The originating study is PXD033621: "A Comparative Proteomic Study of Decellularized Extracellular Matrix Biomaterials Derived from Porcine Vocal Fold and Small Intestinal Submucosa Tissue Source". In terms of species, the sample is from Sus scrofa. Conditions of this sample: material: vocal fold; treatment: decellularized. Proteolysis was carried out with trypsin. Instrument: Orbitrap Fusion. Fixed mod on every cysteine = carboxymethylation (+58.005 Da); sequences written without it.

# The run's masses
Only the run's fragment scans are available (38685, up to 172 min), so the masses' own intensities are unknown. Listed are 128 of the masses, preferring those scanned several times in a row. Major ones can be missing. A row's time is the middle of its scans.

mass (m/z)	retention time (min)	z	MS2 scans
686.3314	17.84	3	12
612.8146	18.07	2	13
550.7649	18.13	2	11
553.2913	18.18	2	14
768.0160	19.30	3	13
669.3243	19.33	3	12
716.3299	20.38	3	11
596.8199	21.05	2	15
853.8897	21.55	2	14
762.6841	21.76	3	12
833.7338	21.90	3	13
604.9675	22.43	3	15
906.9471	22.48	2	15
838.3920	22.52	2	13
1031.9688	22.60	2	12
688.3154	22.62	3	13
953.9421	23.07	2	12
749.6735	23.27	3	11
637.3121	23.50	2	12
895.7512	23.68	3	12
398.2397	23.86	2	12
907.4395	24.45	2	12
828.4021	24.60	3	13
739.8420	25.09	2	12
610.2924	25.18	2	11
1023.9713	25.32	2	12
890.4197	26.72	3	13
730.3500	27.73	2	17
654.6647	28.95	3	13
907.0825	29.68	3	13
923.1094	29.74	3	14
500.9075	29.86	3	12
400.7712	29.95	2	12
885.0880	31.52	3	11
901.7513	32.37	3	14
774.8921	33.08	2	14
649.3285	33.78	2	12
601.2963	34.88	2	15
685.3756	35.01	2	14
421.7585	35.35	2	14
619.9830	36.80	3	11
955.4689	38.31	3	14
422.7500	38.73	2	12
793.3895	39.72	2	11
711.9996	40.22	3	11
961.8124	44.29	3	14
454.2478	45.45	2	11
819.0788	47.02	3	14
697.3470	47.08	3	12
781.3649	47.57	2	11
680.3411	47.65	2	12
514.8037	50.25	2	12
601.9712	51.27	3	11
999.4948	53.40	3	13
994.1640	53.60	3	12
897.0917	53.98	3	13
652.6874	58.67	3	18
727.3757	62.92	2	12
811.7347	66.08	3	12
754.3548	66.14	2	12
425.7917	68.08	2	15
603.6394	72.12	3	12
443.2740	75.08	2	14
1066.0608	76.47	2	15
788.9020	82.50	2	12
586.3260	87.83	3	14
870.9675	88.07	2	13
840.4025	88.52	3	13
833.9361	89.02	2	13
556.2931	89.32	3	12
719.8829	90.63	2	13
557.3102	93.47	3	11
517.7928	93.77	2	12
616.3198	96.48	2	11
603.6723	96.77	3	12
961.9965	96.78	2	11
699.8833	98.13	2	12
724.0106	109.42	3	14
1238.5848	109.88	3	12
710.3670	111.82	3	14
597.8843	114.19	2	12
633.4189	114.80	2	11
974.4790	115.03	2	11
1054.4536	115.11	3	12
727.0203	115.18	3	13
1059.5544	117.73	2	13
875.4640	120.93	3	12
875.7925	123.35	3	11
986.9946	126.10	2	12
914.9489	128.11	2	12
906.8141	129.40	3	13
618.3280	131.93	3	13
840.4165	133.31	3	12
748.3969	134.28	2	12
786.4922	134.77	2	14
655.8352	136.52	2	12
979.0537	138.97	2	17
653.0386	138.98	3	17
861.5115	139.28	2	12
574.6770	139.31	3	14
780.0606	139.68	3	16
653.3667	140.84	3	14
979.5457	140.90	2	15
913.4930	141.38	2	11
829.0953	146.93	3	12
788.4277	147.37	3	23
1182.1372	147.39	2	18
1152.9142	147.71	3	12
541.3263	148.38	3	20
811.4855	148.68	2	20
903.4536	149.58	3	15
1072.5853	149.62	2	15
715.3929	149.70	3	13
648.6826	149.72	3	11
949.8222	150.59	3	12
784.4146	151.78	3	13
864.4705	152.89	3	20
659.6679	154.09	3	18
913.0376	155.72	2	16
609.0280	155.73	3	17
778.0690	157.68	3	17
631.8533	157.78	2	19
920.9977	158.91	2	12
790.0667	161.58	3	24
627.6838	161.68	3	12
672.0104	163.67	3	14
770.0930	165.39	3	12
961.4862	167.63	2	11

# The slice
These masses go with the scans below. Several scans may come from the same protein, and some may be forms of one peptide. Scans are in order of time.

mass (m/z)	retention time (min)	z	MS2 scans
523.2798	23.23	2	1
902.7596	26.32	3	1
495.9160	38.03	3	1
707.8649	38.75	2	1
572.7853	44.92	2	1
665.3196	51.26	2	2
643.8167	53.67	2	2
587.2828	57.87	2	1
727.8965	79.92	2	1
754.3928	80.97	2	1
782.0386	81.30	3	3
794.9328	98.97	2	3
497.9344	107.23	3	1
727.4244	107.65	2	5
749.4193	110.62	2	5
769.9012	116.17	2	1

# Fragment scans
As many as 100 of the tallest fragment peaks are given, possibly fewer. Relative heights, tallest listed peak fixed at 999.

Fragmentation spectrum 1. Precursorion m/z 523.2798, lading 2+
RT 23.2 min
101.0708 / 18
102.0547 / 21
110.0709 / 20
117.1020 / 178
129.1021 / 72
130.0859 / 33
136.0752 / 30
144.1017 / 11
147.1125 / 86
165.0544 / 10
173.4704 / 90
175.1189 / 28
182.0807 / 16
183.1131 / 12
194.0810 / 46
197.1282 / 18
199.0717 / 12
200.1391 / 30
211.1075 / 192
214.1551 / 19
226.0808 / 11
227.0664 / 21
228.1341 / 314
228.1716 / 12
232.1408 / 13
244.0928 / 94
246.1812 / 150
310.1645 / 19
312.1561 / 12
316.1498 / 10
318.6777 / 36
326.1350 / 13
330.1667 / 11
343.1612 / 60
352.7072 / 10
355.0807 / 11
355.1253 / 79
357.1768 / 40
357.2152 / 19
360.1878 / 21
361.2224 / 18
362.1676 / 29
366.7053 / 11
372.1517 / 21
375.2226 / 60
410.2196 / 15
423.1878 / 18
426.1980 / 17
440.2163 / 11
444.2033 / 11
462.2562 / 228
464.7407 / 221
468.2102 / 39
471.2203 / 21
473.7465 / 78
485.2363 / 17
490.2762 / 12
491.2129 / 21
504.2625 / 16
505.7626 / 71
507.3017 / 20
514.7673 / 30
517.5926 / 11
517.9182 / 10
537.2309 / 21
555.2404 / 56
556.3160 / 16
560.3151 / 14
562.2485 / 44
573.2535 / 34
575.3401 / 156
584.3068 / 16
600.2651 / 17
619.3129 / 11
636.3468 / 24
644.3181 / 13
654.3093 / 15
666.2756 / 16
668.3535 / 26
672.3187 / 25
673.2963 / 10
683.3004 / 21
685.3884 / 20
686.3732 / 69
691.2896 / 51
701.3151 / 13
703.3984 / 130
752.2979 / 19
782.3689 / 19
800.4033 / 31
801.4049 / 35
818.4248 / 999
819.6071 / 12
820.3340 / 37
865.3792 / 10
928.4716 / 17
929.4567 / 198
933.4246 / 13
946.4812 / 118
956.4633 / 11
Match: VQDQLSEVK - firm, 99%
Interpreted peaks:
101.0708: imm. Q
102.0547: imm. E
129.1021: y(1)-H2O
130.0859: y(1)-NH3
147.1125: y(1)
200.1391: a(2)
211.1075: b(2)-NH3
228.1341: b(2)
228.1716: y(2)-H2O
244.0928: int(QD)
246.1812: y(2)
312.1561: int(LSE-H2O)
316.1498: int(SEV)
326.1350: b(3)-NH3
330.1667: int(LSE)
343.1612: b(3)
357.1768: int(DQL)
357.2152: y(3)-H2O
372.1517: int(QDQ)
375.2226: y(3)
462.2562: y(4)
464.7407: y(8)-H2O 2+
471.2203: b(4)
473.7465: y(8) 2+
485.2363: int(QDQL)
514.7673: parent-NH3 2+
575.3401: y(5)
584.3068: b(5)
654.3093: b(6)-NH3
685.3884: y(6)-H2O
686.3732: y(6)-NH3
703.3984: y(6)
782.3689: b(7)-H2O
801.4049: y(7)-NH3
818.4248: y(7)
928.4716: y(8)-H2O
929.4567: y(8)-NH3
946.4812: y(8)

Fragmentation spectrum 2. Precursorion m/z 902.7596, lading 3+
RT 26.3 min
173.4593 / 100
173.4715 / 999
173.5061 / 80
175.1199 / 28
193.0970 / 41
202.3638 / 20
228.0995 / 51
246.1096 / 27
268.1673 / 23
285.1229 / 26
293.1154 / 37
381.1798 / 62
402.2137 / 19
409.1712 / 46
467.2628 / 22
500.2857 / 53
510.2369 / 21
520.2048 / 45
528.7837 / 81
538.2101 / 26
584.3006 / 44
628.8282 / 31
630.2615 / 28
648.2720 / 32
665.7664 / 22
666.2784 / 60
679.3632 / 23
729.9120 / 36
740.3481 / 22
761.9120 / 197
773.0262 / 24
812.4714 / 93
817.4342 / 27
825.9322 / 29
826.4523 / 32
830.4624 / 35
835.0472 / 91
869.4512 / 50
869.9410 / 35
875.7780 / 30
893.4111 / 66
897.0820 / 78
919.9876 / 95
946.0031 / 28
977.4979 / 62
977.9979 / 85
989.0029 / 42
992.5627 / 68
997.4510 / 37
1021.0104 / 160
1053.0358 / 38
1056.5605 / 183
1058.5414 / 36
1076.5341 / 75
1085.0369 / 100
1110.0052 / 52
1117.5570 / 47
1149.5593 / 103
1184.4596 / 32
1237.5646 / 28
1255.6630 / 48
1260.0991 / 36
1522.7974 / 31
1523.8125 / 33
Match: TSGYEQSDTSQPAVAQPM[Oxidation]PSKPVER - firm, 99%
Interpreted peaks:
175.1199: y(1)
228.0995: b(3)-H2O
246.1096: b(3)
268.1673: int(PAV)
293.1154: int(YE)
381.1798: a(4)
409.1712: b(4)
467.2628: int(PAVAQ)
500.2857: y(4)
520.2048: b(5)-H2O
528.7837: y(9) 2+
538.2101: b(5)
584.3006: y(10)-NH3 2+
648.2720: b(6)-H2O
666.2784: b(6)
729.9120: y(14)-CH4SO 2+
761.9120: y(14) 2+
812.4714: y(7)
817.4342: y(15)-NH3 2+
825.9322: y(15) 2+
869.4512: y(16) 2+
897.0820: parent-NH3 3+
919.9876: y(17) 2+
977.4979: y(18) 2+
977.9979: y(18) 2+ isotope
992.5627: y(9)-CH4SO
1021.0104: y(19) 2+
1053.0358: y(20)-CH4SO 2+
1056.5605: y(9)
1076.5341: y(20)-NH3 2+
1085.0369: y(20) 2+
1117.5570: y(21)-CH4SO 2+
1149.5593: y(21) 2+
1184.4596: b(11)
1255.6630: y(11)
1522.7974: y(14)
1523.8125: y(14) isotope

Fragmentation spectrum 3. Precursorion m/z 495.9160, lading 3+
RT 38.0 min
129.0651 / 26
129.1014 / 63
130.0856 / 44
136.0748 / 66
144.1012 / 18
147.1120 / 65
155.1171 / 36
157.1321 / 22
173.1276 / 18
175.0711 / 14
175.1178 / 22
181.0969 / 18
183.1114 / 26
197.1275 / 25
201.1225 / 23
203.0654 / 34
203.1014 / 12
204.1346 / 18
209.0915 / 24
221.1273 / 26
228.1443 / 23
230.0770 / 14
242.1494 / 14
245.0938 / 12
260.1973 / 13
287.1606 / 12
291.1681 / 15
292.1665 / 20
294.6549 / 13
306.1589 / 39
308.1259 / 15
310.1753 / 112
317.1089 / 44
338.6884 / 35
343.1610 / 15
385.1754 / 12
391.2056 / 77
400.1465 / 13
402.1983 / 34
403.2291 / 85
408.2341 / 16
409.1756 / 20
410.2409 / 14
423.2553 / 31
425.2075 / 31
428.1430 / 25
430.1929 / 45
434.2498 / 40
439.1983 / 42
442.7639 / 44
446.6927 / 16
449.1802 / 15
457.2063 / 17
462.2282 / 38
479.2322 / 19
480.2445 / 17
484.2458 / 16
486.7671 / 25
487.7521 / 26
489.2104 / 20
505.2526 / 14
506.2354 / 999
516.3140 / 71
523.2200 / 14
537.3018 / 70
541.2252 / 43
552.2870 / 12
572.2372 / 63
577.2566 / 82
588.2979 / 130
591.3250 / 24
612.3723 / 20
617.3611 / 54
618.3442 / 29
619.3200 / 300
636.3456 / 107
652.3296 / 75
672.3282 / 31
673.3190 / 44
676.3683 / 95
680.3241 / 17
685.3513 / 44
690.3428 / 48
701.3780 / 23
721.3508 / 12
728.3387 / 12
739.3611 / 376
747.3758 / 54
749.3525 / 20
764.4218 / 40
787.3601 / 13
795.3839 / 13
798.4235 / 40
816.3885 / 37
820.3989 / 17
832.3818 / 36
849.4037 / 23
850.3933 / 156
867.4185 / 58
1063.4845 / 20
Match: RAYDLQSDNLYK - firm, 99%
Interpreted peaks:
129.1014: y(1)-H2O
130.0856: y(1)-NH3
136.0748: imm. Y
147.1120: y(1)
175.0711: int(SD-CO)
203.0654: int(SD)
228.1443: b(2)
230.0770: int(DN)
242.1494: int(LQ)
292.1665: y(2)-H2O
310.1753: y(2)
317.1089: int(SDN)
343.1610: int(DNL)
391.2056: b(3)
423.2553: y(3)
425.2075: y(7)-H2O 2+
430.1929: int(SDNL)
489.2104: b(4)-NH3
506.2354: b(4)
537.3018: y(4)
591.3250: a(5)
619.3200: b(5)
652.3296: y(5)
721.3508: y(6)-H2O
739.3611: y(6)
747.3758: b(6)
816.3885: b(7)-H2O
849.4037: y(7)-H2O
850.3933: y(7)-NH3
867.4185: y(7)
1063.4845: b(9)

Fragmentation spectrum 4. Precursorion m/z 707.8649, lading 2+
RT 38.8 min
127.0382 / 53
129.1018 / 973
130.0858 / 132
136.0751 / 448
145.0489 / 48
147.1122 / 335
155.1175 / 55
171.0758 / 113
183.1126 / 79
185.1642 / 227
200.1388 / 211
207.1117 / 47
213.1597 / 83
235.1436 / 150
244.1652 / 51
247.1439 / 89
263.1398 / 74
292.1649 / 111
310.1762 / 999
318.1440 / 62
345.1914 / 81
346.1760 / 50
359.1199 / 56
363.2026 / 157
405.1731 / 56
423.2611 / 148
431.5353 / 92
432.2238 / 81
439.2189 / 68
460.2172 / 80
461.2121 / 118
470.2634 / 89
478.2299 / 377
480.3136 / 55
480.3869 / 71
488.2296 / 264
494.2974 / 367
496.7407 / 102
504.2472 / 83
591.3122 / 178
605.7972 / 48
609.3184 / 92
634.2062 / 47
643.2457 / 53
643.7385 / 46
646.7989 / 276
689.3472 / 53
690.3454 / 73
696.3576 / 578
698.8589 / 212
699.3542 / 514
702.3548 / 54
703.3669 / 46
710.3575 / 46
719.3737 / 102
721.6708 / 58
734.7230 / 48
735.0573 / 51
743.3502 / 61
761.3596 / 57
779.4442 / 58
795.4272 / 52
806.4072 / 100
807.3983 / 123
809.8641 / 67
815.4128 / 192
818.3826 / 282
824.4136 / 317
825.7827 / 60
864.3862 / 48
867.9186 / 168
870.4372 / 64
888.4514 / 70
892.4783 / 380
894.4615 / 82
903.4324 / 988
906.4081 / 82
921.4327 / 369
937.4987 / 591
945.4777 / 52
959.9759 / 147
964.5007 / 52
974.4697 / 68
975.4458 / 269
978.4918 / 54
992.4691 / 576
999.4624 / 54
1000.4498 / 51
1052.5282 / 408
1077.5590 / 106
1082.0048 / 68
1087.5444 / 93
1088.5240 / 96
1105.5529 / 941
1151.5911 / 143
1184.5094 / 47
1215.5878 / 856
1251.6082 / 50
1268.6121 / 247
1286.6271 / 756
Match: KAYDLQSDAIYK - tentative, 50% / KAYDLQSDALYK - tentative, 50%
Interpreted peaks (top candidate):
129.1018: y(1)-H2O
130.0858: y(1)-NH3
136.0751: imm. Y
147.1122: y(1)
183.1126: b(2)-NH3
200.1388: b(2)
292.1649: y(2)-H2O
310.1762: y(2)
345.1914: b(3)-H2O
346.1760: b(3)-NH3
363.2026: b(3)
423.2611: y(3)
460.2172: b(4)-H2O
478.2299: b(4)
488.2296: b(9)-NH3 2+
494.2974: y(4)
496.7407: b(9) 2+
591.3122: b(5)
609.3184: y(5)
696.3576: y(6)
698.8589: parent-H2O 2+
699.3542: parent-NH3 2+
719.3737: b(6)
806.4072: b(7)
824.4136: y(7)
921.4327: b(8)
937.4987: y(8)
975.4458: b(9)-NH3
992.4691: b(9)
1052.5282: y(9)
1077.5590: a(10)
1087.5444: b(10)-H2O
1088.5240: b(10)-NH3
1105.5529: b(10)
1215.5878: y(10)
1268.6121: b(11)
1286.6271: y(11)
Looks chimeric with: YVTSAPVPEPEPK (2+, m/z 707.37): y(2) 244.1652, b(2) 263.1398, y(4) 470.2634, y(7) 795.4272, y(8) 892.4783, y(11) 1151.5911

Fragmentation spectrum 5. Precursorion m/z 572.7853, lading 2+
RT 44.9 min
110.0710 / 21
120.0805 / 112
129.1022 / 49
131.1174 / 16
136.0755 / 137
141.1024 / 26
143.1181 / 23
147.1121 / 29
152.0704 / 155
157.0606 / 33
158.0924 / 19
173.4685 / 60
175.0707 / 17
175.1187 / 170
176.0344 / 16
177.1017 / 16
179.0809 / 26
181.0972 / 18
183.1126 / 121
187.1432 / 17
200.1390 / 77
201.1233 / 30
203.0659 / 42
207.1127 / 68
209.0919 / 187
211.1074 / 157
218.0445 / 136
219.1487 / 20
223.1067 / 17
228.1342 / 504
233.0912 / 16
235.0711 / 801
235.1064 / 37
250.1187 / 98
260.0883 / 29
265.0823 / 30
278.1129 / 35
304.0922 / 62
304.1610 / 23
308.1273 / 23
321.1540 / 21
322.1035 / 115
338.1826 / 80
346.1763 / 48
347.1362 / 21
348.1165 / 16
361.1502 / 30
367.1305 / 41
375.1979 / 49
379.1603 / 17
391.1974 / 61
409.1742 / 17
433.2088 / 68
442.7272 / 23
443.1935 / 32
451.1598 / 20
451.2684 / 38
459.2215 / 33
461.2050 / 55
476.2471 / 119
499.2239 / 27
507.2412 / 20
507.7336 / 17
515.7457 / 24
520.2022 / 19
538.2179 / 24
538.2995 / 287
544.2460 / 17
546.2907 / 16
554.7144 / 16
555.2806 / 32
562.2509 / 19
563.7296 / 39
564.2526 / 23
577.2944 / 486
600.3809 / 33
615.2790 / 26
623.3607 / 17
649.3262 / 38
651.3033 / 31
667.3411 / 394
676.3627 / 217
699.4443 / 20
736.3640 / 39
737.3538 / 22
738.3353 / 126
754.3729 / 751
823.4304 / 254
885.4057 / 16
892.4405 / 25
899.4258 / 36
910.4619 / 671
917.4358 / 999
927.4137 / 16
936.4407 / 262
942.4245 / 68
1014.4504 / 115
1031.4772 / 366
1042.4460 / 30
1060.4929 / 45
Match: INYSESLYR - firm, 99%
Interpreted peaks:
136.0755: imm. Y
158.0924: y(1)-NH3
175.1187: y(1)
183.1126: int(SL-H2O)
200.1390: a(2)
201.1233: int(SL)
211.1074: b(2)-NH3
228.1342: b(2)
250.1187: int(NY-CO)
278.1129: int(NY)
321.1540: y(2)-NH3
338.1826: y(2)
391.1974: b(3)
451.2684: y(3)
459.2215: y(7) 2+
461.2050: b(4)-NH3
507.2412: y(8)-H2O 2+
507.7336: y(8)-NH3 2+
538.2995: y(4)
649.3262: y(5)-H2O
667.3411: y(5)
736.3640: y(6)-H2O
754.3729: y(6)
899.4258: y(7)-H2O
917.4358: y(7)
1014.4504: y(8)-NH3
1031.4772: y(8)

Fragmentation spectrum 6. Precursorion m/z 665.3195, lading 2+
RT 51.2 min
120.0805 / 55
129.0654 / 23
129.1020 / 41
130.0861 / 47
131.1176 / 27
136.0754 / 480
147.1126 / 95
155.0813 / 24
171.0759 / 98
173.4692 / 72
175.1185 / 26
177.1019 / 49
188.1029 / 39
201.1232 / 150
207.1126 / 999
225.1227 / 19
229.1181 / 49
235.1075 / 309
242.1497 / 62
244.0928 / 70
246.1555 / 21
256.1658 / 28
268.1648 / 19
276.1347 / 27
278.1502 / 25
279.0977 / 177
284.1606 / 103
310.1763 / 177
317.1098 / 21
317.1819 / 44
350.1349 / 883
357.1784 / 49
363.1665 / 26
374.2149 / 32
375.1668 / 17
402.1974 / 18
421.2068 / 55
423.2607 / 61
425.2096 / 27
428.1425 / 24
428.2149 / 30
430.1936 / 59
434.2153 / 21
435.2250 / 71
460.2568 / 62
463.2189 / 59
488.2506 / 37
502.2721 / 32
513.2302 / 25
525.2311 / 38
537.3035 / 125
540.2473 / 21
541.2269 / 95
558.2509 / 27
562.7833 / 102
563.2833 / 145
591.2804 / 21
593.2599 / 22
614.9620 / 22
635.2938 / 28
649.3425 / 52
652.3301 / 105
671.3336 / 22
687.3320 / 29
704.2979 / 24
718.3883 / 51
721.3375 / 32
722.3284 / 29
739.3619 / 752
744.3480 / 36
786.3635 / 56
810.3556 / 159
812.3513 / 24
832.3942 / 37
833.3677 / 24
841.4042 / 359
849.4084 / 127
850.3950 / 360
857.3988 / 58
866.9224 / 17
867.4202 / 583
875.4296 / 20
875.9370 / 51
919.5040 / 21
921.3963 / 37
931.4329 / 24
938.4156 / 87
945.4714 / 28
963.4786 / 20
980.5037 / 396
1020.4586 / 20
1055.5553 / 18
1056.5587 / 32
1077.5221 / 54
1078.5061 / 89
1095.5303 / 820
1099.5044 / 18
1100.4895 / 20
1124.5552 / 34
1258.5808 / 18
Match: AYDLQSDNLYK - tentative, 50% / AYDLQSDNIYK - tentative, 50%
Interpreted peaks (top candidate):
129.1020: y(1)-H2O
130.0861: y(1)-NH3
136.0754: imm. Y
147.1126: y(1)
201.1232: int(DL-CO)
207.1126: a(2)
229.1181: int(DL)
235.1075: b(2)
242.1497: int(LQ)
279.0977: int(YD)
310.1763: y(2)
317.1098: int(SDN)
350.1349: b(3)
357.1784: int(DLQ)
423.2607: y(3)
425.2096: y(7)-H2O 2+
430.1936: int(SDNL)
434.2153: y(7) 2+
435.2250: a(4)
463.2189: b(4)
537.3035: y(4)
563.2833: a(5)
591.2804: b(5)
652.3301: y(5)
722.3284: y(6)-NH3
739.3619: y(6)
849.4084: y(7)-H2O
850.3950: y(7)-NH3
867.4202: y(7)
963.4786: y(8)-NH3
980.5037: y(8)
1020.4586: b(9)
1077.5221: y(9)-H2O
1078.5061: y(9)-NH3
1095.5303: y(9)

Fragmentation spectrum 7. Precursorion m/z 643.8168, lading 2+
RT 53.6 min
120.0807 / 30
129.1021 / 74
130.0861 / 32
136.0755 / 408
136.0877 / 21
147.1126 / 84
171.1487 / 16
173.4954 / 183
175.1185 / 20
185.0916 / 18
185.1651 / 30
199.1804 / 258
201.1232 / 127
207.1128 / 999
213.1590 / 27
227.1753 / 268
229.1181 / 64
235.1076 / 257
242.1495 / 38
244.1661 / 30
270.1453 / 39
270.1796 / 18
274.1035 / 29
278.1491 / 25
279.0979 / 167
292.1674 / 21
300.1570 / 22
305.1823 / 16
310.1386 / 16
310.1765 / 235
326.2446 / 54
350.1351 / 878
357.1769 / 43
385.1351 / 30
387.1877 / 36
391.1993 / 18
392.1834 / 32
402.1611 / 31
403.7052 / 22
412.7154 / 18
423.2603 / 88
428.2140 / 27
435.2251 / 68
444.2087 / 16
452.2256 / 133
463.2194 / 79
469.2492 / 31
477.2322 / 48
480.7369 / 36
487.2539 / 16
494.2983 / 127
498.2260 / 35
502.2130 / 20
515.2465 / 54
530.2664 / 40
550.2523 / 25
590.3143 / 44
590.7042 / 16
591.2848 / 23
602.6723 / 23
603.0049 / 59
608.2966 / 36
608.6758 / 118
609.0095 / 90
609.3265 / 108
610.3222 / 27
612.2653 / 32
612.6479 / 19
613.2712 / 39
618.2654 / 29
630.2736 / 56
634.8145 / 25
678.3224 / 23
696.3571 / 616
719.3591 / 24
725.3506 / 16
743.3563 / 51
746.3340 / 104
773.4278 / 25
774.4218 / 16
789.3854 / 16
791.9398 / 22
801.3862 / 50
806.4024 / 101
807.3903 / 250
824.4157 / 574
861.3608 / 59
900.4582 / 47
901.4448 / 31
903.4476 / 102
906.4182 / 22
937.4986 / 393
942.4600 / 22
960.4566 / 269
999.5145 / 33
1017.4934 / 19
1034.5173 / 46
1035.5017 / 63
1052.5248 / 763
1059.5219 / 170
Match: AYDLQSDAIYK - tentative, 50% / AYDLQSDALYK - tentative, 50%
Interpreted peaks (top candidate):
129.1021: y(1)-H2O
130.0861: y(1)-NH3
136.0755: imm. Y
147.1126: y(1)
201.1232: int(DL-CO)
207.1128: a(2)
229.1181: int(DL)
235.1076: b(2)
242.1495: int(LQ)
274.1035: int(SDA)
279.0979: int(YD)
292.1674: y(2)-H2O
300.1570: int(DAI)
310.1765: y(2)
350.1351: b(3)
357.1769: int(DLQ)
387.1877: int(SDAI)
392.1834: int(YDL)
402.1611: int(QSDA)
403.7052: y(7)-H2O 2+
412.7154: y(7) 2+
423.2603: y(3)
435.2251: a(4)
444.2087: int(DLQS)
463.2194: b(4)
469.2492: y(8) 2+
494.2983: y(4)
591.2848: b(5)
608.2966: y(10) 2+
609.3265: y(5)
634.8145: parent-H2O 2+
696.3571: y(6)
806.4024: y(7)-H2O
807.3903: y(7)-NH3
824.4157: y(7)
937.4986: y(8)
1034.5173: y(9)-H2O
1035.5017: y(9)-NH3
1052.5248: y(9)
Looks chimeric with: ILVGPSEIGDASK (2+, m/z 643.35): b(2) 227.1753, y(3) 305.1823, b(3) 326.2446, y(5) 477.2322, y(6) 590.3143, y(7) 719.3591, y(9) 903.4476

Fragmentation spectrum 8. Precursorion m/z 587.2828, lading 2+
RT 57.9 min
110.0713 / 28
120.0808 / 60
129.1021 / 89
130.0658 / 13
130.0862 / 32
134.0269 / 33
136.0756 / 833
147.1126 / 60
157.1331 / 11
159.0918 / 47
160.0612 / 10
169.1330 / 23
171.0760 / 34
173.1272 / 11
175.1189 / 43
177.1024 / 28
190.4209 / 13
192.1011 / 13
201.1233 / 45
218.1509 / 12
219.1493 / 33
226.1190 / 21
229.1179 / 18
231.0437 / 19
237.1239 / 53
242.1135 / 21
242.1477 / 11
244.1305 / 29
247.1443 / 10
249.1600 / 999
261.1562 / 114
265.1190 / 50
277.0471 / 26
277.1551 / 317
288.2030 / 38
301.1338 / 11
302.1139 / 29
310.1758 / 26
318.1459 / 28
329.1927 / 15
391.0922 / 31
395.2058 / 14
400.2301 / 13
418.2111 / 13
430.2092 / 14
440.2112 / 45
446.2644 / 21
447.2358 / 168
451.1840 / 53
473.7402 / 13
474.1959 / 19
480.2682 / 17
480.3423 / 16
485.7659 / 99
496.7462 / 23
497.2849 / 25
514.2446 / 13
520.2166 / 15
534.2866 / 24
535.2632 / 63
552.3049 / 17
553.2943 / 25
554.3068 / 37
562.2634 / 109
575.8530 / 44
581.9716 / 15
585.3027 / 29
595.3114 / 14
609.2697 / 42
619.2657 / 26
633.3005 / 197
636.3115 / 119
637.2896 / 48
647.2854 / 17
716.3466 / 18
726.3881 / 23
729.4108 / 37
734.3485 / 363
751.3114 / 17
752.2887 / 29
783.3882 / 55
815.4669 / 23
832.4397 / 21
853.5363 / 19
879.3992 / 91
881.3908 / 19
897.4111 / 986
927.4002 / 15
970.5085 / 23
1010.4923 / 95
Match: YLYTADWNK - firm, 99%
Interpreted peaks:
129.1021: y(1)-H2O
130.0862: y(1)-NH3
136.0756: imm. Y
147.1126: y(1)
159.0918: imm. W
237.1239: int(YT-CO)
244.1305: y(2)-NH3
249.1600: a(2)
261.1562: y(2)
265.1190: int(YT)
277.1551: b(2)
302.1139: int(DW)
430.2092: y(3)-NH3
447.2358: y(3)
451.1840: int(YTAD)
474.1959: int(TADW)
496.7462: y(8)-H2O 2+
562.2634: y(4)
633.3005: y(5)
734.3485: y(6)
879.3992: y(7)-H2O
897.4111: y(7)
1010.4923: y(8)

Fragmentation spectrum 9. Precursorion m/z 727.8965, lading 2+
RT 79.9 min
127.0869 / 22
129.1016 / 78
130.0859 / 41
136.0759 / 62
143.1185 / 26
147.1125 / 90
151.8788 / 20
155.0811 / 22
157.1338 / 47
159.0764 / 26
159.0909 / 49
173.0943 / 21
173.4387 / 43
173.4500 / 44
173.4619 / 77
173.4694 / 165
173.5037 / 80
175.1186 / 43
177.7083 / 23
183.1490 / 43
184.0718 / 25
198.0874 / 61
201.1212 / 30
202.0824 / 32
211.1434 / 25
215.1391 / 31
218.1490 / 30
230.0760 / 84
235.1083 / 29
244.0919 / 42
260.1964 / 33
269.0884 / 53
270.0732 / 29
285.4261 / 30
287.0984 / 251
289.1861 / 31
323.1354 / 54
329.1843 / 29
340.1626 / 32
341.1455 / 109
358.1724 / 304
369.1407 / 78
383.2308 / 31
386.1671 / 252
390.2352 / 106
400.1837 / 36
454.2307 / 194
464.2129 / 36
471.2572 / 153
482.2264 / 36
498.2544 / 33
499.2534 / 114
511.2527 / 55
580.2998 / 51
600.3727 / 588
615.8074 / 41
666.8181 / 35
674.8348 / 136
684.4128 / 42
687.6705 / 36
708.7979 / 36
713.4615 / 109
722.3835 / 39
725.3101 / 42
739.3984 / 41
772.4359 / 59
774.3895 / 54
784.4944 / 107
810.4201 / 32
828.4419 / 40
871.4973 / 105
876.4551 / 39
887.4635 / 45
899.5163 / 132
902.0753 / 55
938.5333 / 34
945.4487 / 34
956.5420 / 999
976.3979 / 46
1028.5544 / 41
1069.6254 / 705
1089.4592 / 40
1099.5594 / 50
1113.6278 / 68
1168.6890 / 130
Match: GN[Deamidated]NVLGDAIPITAAK - good, 95%
Interpreted peaks:
129.1016: y(1)-H2O
130.0859: y(1)-NH3
147.1125: y(1)
183.1490: int(IP-CO)
201.1212: y(2)-NH3
202.0824: int(N[Deamidated]N-CO)
211.1434: int(IP)
215.1391: int(IT)
218.1490: y(2)
230.0760: int(N[Deamidated]N)
244.0919: int(GDA)
269.0884: b(3)-H2O
270.0732: b(3)-NH3
287.0984: b(3)
289.1861: y(3)
358.1724: a(4)
369.1407: b(4)-NH3
383.2308: int(PITA)
386.1671: b(4)
390.2352: y(4)
471.2572: a(5)
482.2264: b(5)-NH3
499.2534: b(5)
600.3727: y(6)
713.4615: y(7)
725.3101: b(8)-NH3
784.4944: y(8)
899.5163: y(9)
938.5333: y(10)-H2O
956.5420: y(10)
1069.6254: y(11)
1168.6890: y(12)

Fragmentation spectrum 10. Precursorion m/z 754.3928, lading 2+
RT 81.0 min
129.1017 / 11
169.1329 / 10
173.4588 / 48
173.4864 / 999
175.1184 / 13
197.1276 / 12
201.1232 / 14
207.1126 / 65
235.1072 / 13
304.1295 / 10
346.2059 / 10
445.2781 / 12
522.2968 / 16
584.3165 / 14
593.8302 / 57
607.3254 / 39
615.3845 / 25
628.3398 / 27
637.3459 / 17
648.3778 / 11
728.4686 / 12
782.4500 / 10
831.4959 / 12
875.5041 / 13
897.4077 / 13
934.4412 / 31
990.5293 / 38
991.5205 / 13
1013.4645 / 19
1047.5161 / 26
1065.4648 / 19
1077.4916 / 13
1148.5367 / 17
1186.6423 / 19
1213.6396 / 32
Match: FSSPVDM[Oxidation]LGLVQAK - firm, 99%
Interpreted peaks:
129.1017: y(1)-H2O
201.1232: y(2)-NH3
207.1126: a(2)
235.1072: b(2)
304.1295: b(3)-H2O
346.2059: y(3)
445.2781: y(4)
593.8302: y(11) 2+
615.3845: y(6)
628.3398: y(12)-H2O 2+
637.3459: y(12) 2+
728.4686: y(7)
875.5041: y(8)
990.5293: y(9)
1186.6423: y(11)

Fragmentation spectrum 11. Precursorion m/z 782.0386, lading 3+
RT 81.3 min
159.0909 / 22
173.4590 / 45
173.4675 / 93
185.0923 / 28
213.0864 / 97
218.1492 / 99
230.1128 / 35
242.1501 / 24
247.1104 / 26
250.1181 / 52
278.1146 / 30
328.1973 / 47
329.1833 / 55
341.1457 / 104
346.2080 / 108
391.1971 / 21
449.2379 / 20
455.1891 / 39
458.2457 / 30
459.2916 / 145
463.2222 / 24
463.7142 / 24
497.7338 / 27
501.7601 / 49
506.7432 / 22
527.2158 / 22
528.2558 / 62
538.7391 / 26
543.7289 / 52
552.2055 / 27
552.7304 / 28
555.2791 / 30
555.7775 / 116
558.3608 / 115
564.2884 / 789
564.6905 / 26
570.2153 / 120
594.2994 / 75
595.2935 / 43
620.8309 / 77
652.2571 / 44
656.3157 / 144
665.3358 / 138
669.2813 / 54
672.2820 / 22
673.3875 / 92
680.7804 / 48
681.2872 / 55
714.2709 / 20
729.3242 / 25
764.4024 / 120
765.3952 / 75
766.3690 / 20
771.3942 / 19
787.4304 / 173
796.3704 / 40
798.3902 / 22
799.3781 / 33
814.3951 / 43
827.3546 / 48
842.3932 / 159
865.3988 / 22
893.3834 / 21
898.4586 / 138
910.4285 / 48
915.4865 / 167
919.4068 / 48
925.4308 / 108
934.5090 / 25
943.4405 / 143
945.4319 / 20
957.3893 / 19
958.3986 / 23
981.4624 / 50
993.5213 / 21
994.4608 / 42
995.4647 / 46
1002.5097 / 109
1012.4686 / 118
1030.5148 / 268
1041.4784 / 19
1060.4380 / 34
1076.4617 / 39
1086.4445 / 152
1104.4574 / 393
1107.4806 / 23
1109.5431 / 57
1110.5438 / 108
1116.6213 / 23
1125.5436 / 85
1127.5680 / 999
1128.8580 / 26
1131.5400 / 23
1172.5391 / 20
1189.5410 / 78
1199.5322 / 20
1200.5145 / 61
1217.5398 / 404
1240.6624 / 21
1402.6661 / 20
Match: NYLHQWTCLPDQNDVIQAK - firm, 99%
Interpreted peaks:
159.0909: imm. W
185.0923: int(PD-CO)
213.0864: int(PD)
218.1492: y(2)
242.1501: int(IQ)
250.1181: a(2)
278.1146: b(2)
328.1973: y(3)-H2O
329.1833: y(3)-NH3
341.1457: int(PDQ)
346.2080: y(3)
391.1971: b(3)
449.2379: y(8)-H2O 2+
455.1891: int(PDQN)
458.2457: y(8) 2+
459.2916: y(4)
463.2222: b(7)-H2O 2+
463.7142: b(7)-NH3 2+
528.2558: b(4)
543.7289: b(8)-H2O 2+
552.7304: b(8) 2+
555.2791: y(10)-H2O 2+
555.7775: y(10)-NH3 2+
558.3608: y(5)
564.2884: y(10) 2+
570.2153: int(PDQND)
620.8309: y(11) 2+
656.3157: b(5)
669.2813: int(PDQNDV)
673.3875: y(6)
787.4304: y(7)
814.3951: a(6)
827.3546: b(13)-H2O 2+
842.3932: b(6)
898.4586: y(8)-NH3
915.4865: y(8)
925.4308: b(7)-H2O
943.4405: b(7)
1030.5148: y(9)
1076.4617: a(8)
1086.4445: b(8)-H2O
1104.4574: b(8)
1110.5438: y(10)-NH3
1127.5680: y(10)
1189.5410: a(9)
1199.5322: b(9)-H2O
1200.5145: b(9)-NH3
1217.5398: b(9)
1240.6624: y(11)

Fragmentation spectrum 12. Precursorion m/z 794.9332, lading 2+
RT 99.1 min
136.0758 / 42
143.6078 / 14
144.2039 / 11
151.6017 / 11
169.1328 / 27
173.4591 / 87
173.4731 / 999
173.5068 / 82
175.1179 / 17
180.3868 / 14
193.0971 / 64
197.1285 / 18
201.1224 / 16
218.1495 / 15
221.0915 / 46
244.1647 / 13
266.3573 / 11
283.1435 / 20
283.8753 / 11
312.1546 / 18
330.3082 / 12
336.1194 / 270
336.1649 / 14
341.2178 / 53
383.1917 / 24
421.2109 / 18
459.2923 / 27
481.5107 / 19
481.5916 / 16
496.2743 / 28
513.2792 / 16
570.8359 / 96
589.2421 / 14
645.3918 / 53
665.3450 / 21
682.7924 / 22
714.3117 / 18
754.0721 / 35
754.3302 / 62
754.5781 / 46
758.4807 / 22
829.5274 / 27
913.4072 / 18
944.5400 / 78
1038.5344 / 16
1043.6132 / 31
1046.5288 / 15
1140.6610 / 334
Match: GYDLPVDAISVQLAK - firm, 99%
Interpreted peaks:
136.0758: imm. Y
193.0971: a(2)
201.1224: y(2)-NH3
218.1495: y(2)
221.0915: b(2)
312.1546: int(PVD)
336.1194: b(3)
341.2178: int(VQL)
383.1917: int(PVDA)
459.2923: y(4)
496.2743: int(PVDAI)
570.8359: y(11) 2+
645.3918: y(6)
758.4807: y(7)
944.5400: y(9)
1043.6132: y(10)
1140.6610: y(11)

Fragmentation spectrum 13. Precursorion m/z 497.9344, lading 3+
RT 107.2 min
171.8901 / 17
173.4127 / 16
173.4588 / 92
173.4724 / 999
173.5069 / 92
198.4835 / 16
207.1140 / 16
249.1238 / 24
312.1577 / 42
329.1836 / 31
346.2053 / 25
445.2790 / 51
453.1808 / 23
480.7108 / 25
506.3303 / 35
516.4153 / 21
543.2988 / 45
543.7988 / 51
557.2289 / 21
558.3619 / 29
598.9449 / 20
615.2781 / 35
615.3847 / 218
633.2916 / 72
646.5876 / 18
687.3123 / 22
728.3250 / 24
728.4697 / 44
Against scan 10, the neutral mass is about 15.99 Da lighter. Recurring here: that scan's y(4), y(6) and y(7).
Match: FSSPVDMLGLVQAK - good, 90%
Interpreted peaks:
207.1140: a(2)
312.1577: int(PVD)
329.1836: y(3)-NH3
445.2790: y(4)
558.3619: y(5)
615.2781: b(6)-H2O
615.3847: y(6)
633.2916: b(6)
728.4697: y(7)

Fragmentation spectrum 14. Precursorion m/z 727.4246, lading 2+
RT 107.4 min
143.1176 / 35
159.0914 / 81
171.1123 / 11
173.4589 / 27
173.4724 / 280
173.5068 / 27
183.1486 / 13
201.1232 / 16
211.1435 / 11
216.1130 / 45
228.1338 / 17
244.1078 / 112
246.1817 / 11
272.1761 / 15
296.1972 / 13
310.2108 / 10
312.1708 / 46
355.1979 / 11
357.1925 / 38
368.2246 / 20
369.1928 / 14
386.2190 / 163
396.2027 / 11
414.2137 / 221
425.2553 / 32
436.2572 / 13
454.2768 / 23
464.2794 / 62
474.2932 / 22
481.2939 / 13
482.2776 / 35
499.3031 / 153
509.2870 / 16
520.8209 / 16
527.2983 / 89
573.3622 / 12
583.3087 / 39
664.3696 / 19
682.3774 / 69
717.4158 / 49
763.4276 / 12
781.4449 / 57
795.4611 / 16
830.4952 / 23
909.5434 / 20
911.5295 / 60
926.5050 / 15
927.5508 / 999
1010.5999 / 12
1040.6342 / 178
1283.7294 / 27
Match: GIGWIPLGSVEVVK - firm, 99%
Interpreted peaks:
143.1176: a(2)
159.0914: imm. W
171.1123: b(2)
183.1486: int(IP-CO)
211.1435: int(IP)
216.1130: int(GW-CO)
228.1338: b(3)
244.1078: int(GW)
246.1817: y(2)
355.1979: int(PLGS)
357.1925: int(IGW)
386.2190: a(4)
396.2027: b(4)-H2O
414.2137: b(4)
464.2794: y(9) 2+
474.2932: y(4)
499.3031: a(5)
509.2870: b(5)-H2O
520.8209: y(10) 2+
527.2983: b(5)
573.3622: y(5)
583.3087: int(PLGSVE)
717.4158: y(7)
830.4952: y(8)
909.5434: y(9)-H2O
927.5508: y(9)
1040.6342: y(10)
1283.7294: y(12)

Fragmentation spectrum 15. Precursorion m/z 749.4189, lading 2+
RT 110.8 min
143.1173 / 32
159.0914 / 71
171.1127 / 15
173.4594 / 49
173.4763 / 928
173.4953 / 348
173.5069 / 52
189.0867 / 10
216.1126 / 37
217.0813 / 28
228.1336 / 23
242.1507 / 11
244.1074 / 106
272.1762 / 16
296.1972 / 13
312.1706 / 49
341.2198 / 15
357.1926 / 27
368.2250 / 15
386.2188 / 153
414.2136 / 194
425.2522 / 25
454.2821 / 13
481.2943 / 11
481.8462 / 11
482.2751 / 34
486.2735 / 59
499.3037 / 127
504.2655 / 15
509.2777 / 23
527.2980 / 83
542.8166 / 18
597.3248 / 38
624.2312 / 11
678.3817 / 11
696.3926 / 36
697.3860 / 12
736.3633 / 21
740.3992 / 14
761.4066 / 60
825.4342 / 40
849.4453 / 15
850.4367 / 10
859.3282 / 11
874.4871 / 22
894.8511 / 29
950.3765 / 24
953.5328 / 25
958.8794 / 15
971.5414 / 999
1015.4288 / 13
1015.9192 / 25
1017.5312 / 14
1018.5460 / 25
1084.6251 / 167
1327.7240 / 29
Match: GIGWIPLGSLEVEK - firm, 99%
Interpreted peaks:
143.1173: a(2)
159.0914: imm. W
171.1127: b(2)
216.1126: int(GW-CO)
228.1336: b(3)
244.1074: int(GW)
357.1926: int(IGW)
386.2188: a(4)
414.2136: b(4)
486.2735: y(9) 2+
499.3037: a(5)
504.2655: y(4)
527.2980: b(5)
542.8166: y(10) 2+
597.3248: int(PLGSLE)
761.4066: y(7)
874.4871: y(8)
953.5328: y(9)-H2O
971.5414: y(9)
1084.6251: y(10)
1327.7240: y(12)

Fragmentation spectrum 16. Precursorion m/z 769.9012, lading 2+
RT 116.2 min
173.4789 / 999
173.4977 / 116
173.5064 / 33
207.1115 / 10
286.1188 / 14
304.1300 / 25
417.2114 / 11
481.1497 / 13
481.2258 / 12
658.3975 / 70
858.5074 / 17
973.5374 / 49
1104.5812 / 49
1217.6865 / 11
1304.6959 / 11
Match: FSSLMDSIPMVLAK - good, 90%
Interpreted peaks:
207.1115: a(2)
304.1300: b(3)-H2O
417.2114: b(4)-H2O
658.3975: y(6)
858.5074: y(8)
973.5374: y(9)
1104.5812: y(10)
1304.6959: y(12)

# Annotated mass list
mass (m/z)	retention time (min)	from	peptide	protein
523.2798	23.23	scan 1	VQDQLSEVK	Nebulin isoform 3 (A0A481BBQ7)
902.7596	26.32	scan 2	TSGYEQSDTSQPAVAQPM[Oxidation]PSKPVER	a variant or close relative of Nebulin isoform 3 (A0A481BBQ7)
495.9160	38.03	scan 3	RAYDLQSDNLYK	a variant or close relative of Nebulin isoform 3 (A0A481BBQ7)
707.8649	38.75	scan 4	KAYDLQSDAIYK (I or L uncertain)	Nebulin isoform 3 (A0A481BBQ7)
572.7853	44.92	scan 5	INYSESLYR	Nebulin isoform 3 (A0A481BBQ7)
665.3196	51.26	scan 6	AYDLQSDNLYK (I or L uncertain)	Nebulin isoform 3 (A0A481BBQ7)
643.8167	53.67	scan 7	AYDLQSDAIYK (I or L uncertain)	Nebulin isoform 3 (A0A481BBQ7)
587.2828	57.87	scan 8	YLYTADWNK	Nebulin isoform 3 (A0A481BBQ7)
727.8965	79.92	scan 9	GN[Deamidated]NVLGDAIPITAAK	Nebulin isoform 3 (A0A481BBQ7)
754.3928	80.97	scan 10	FSSPVDM[Oxidation]LGLVQAK	Nebulin isoform 3 (A0A481BBQ7)
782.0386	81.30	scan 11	NYLHQWTCLPDQNDVIQAK	Nebulin isoform 3 (A0A481BBQ7)
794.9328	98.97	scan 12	GYDLPVDAISVQLAK	Nebulin isoform 3 (A0A481BBQ7)
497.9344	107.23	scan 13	FSSPVDMLGLVQAK	Nebulin isoform 3 (A0A481BBQ7)
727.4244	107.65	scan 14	GIGWIPLGSVEVVK	Nebulin isoform 3 (A0A481BBQ7)
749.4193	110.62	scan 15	GIGWIPLGSLEVEK	Nebulin isoform 3 (A0A481BBQ7)
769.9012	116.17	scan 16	FSSLMDSIPMVLAK	a variant or close relative of Nebulin isoform 3 (A0A481BBQ7)

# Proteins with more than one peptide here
- Scans 1, 2, 3, 4, 5, 6, 7, 8, 9, 10, 11, 12, 13, 14, 15 and 16: 15 peptides of Nebulin isoform 3 (A0A481BBQ7) or of its close relatives.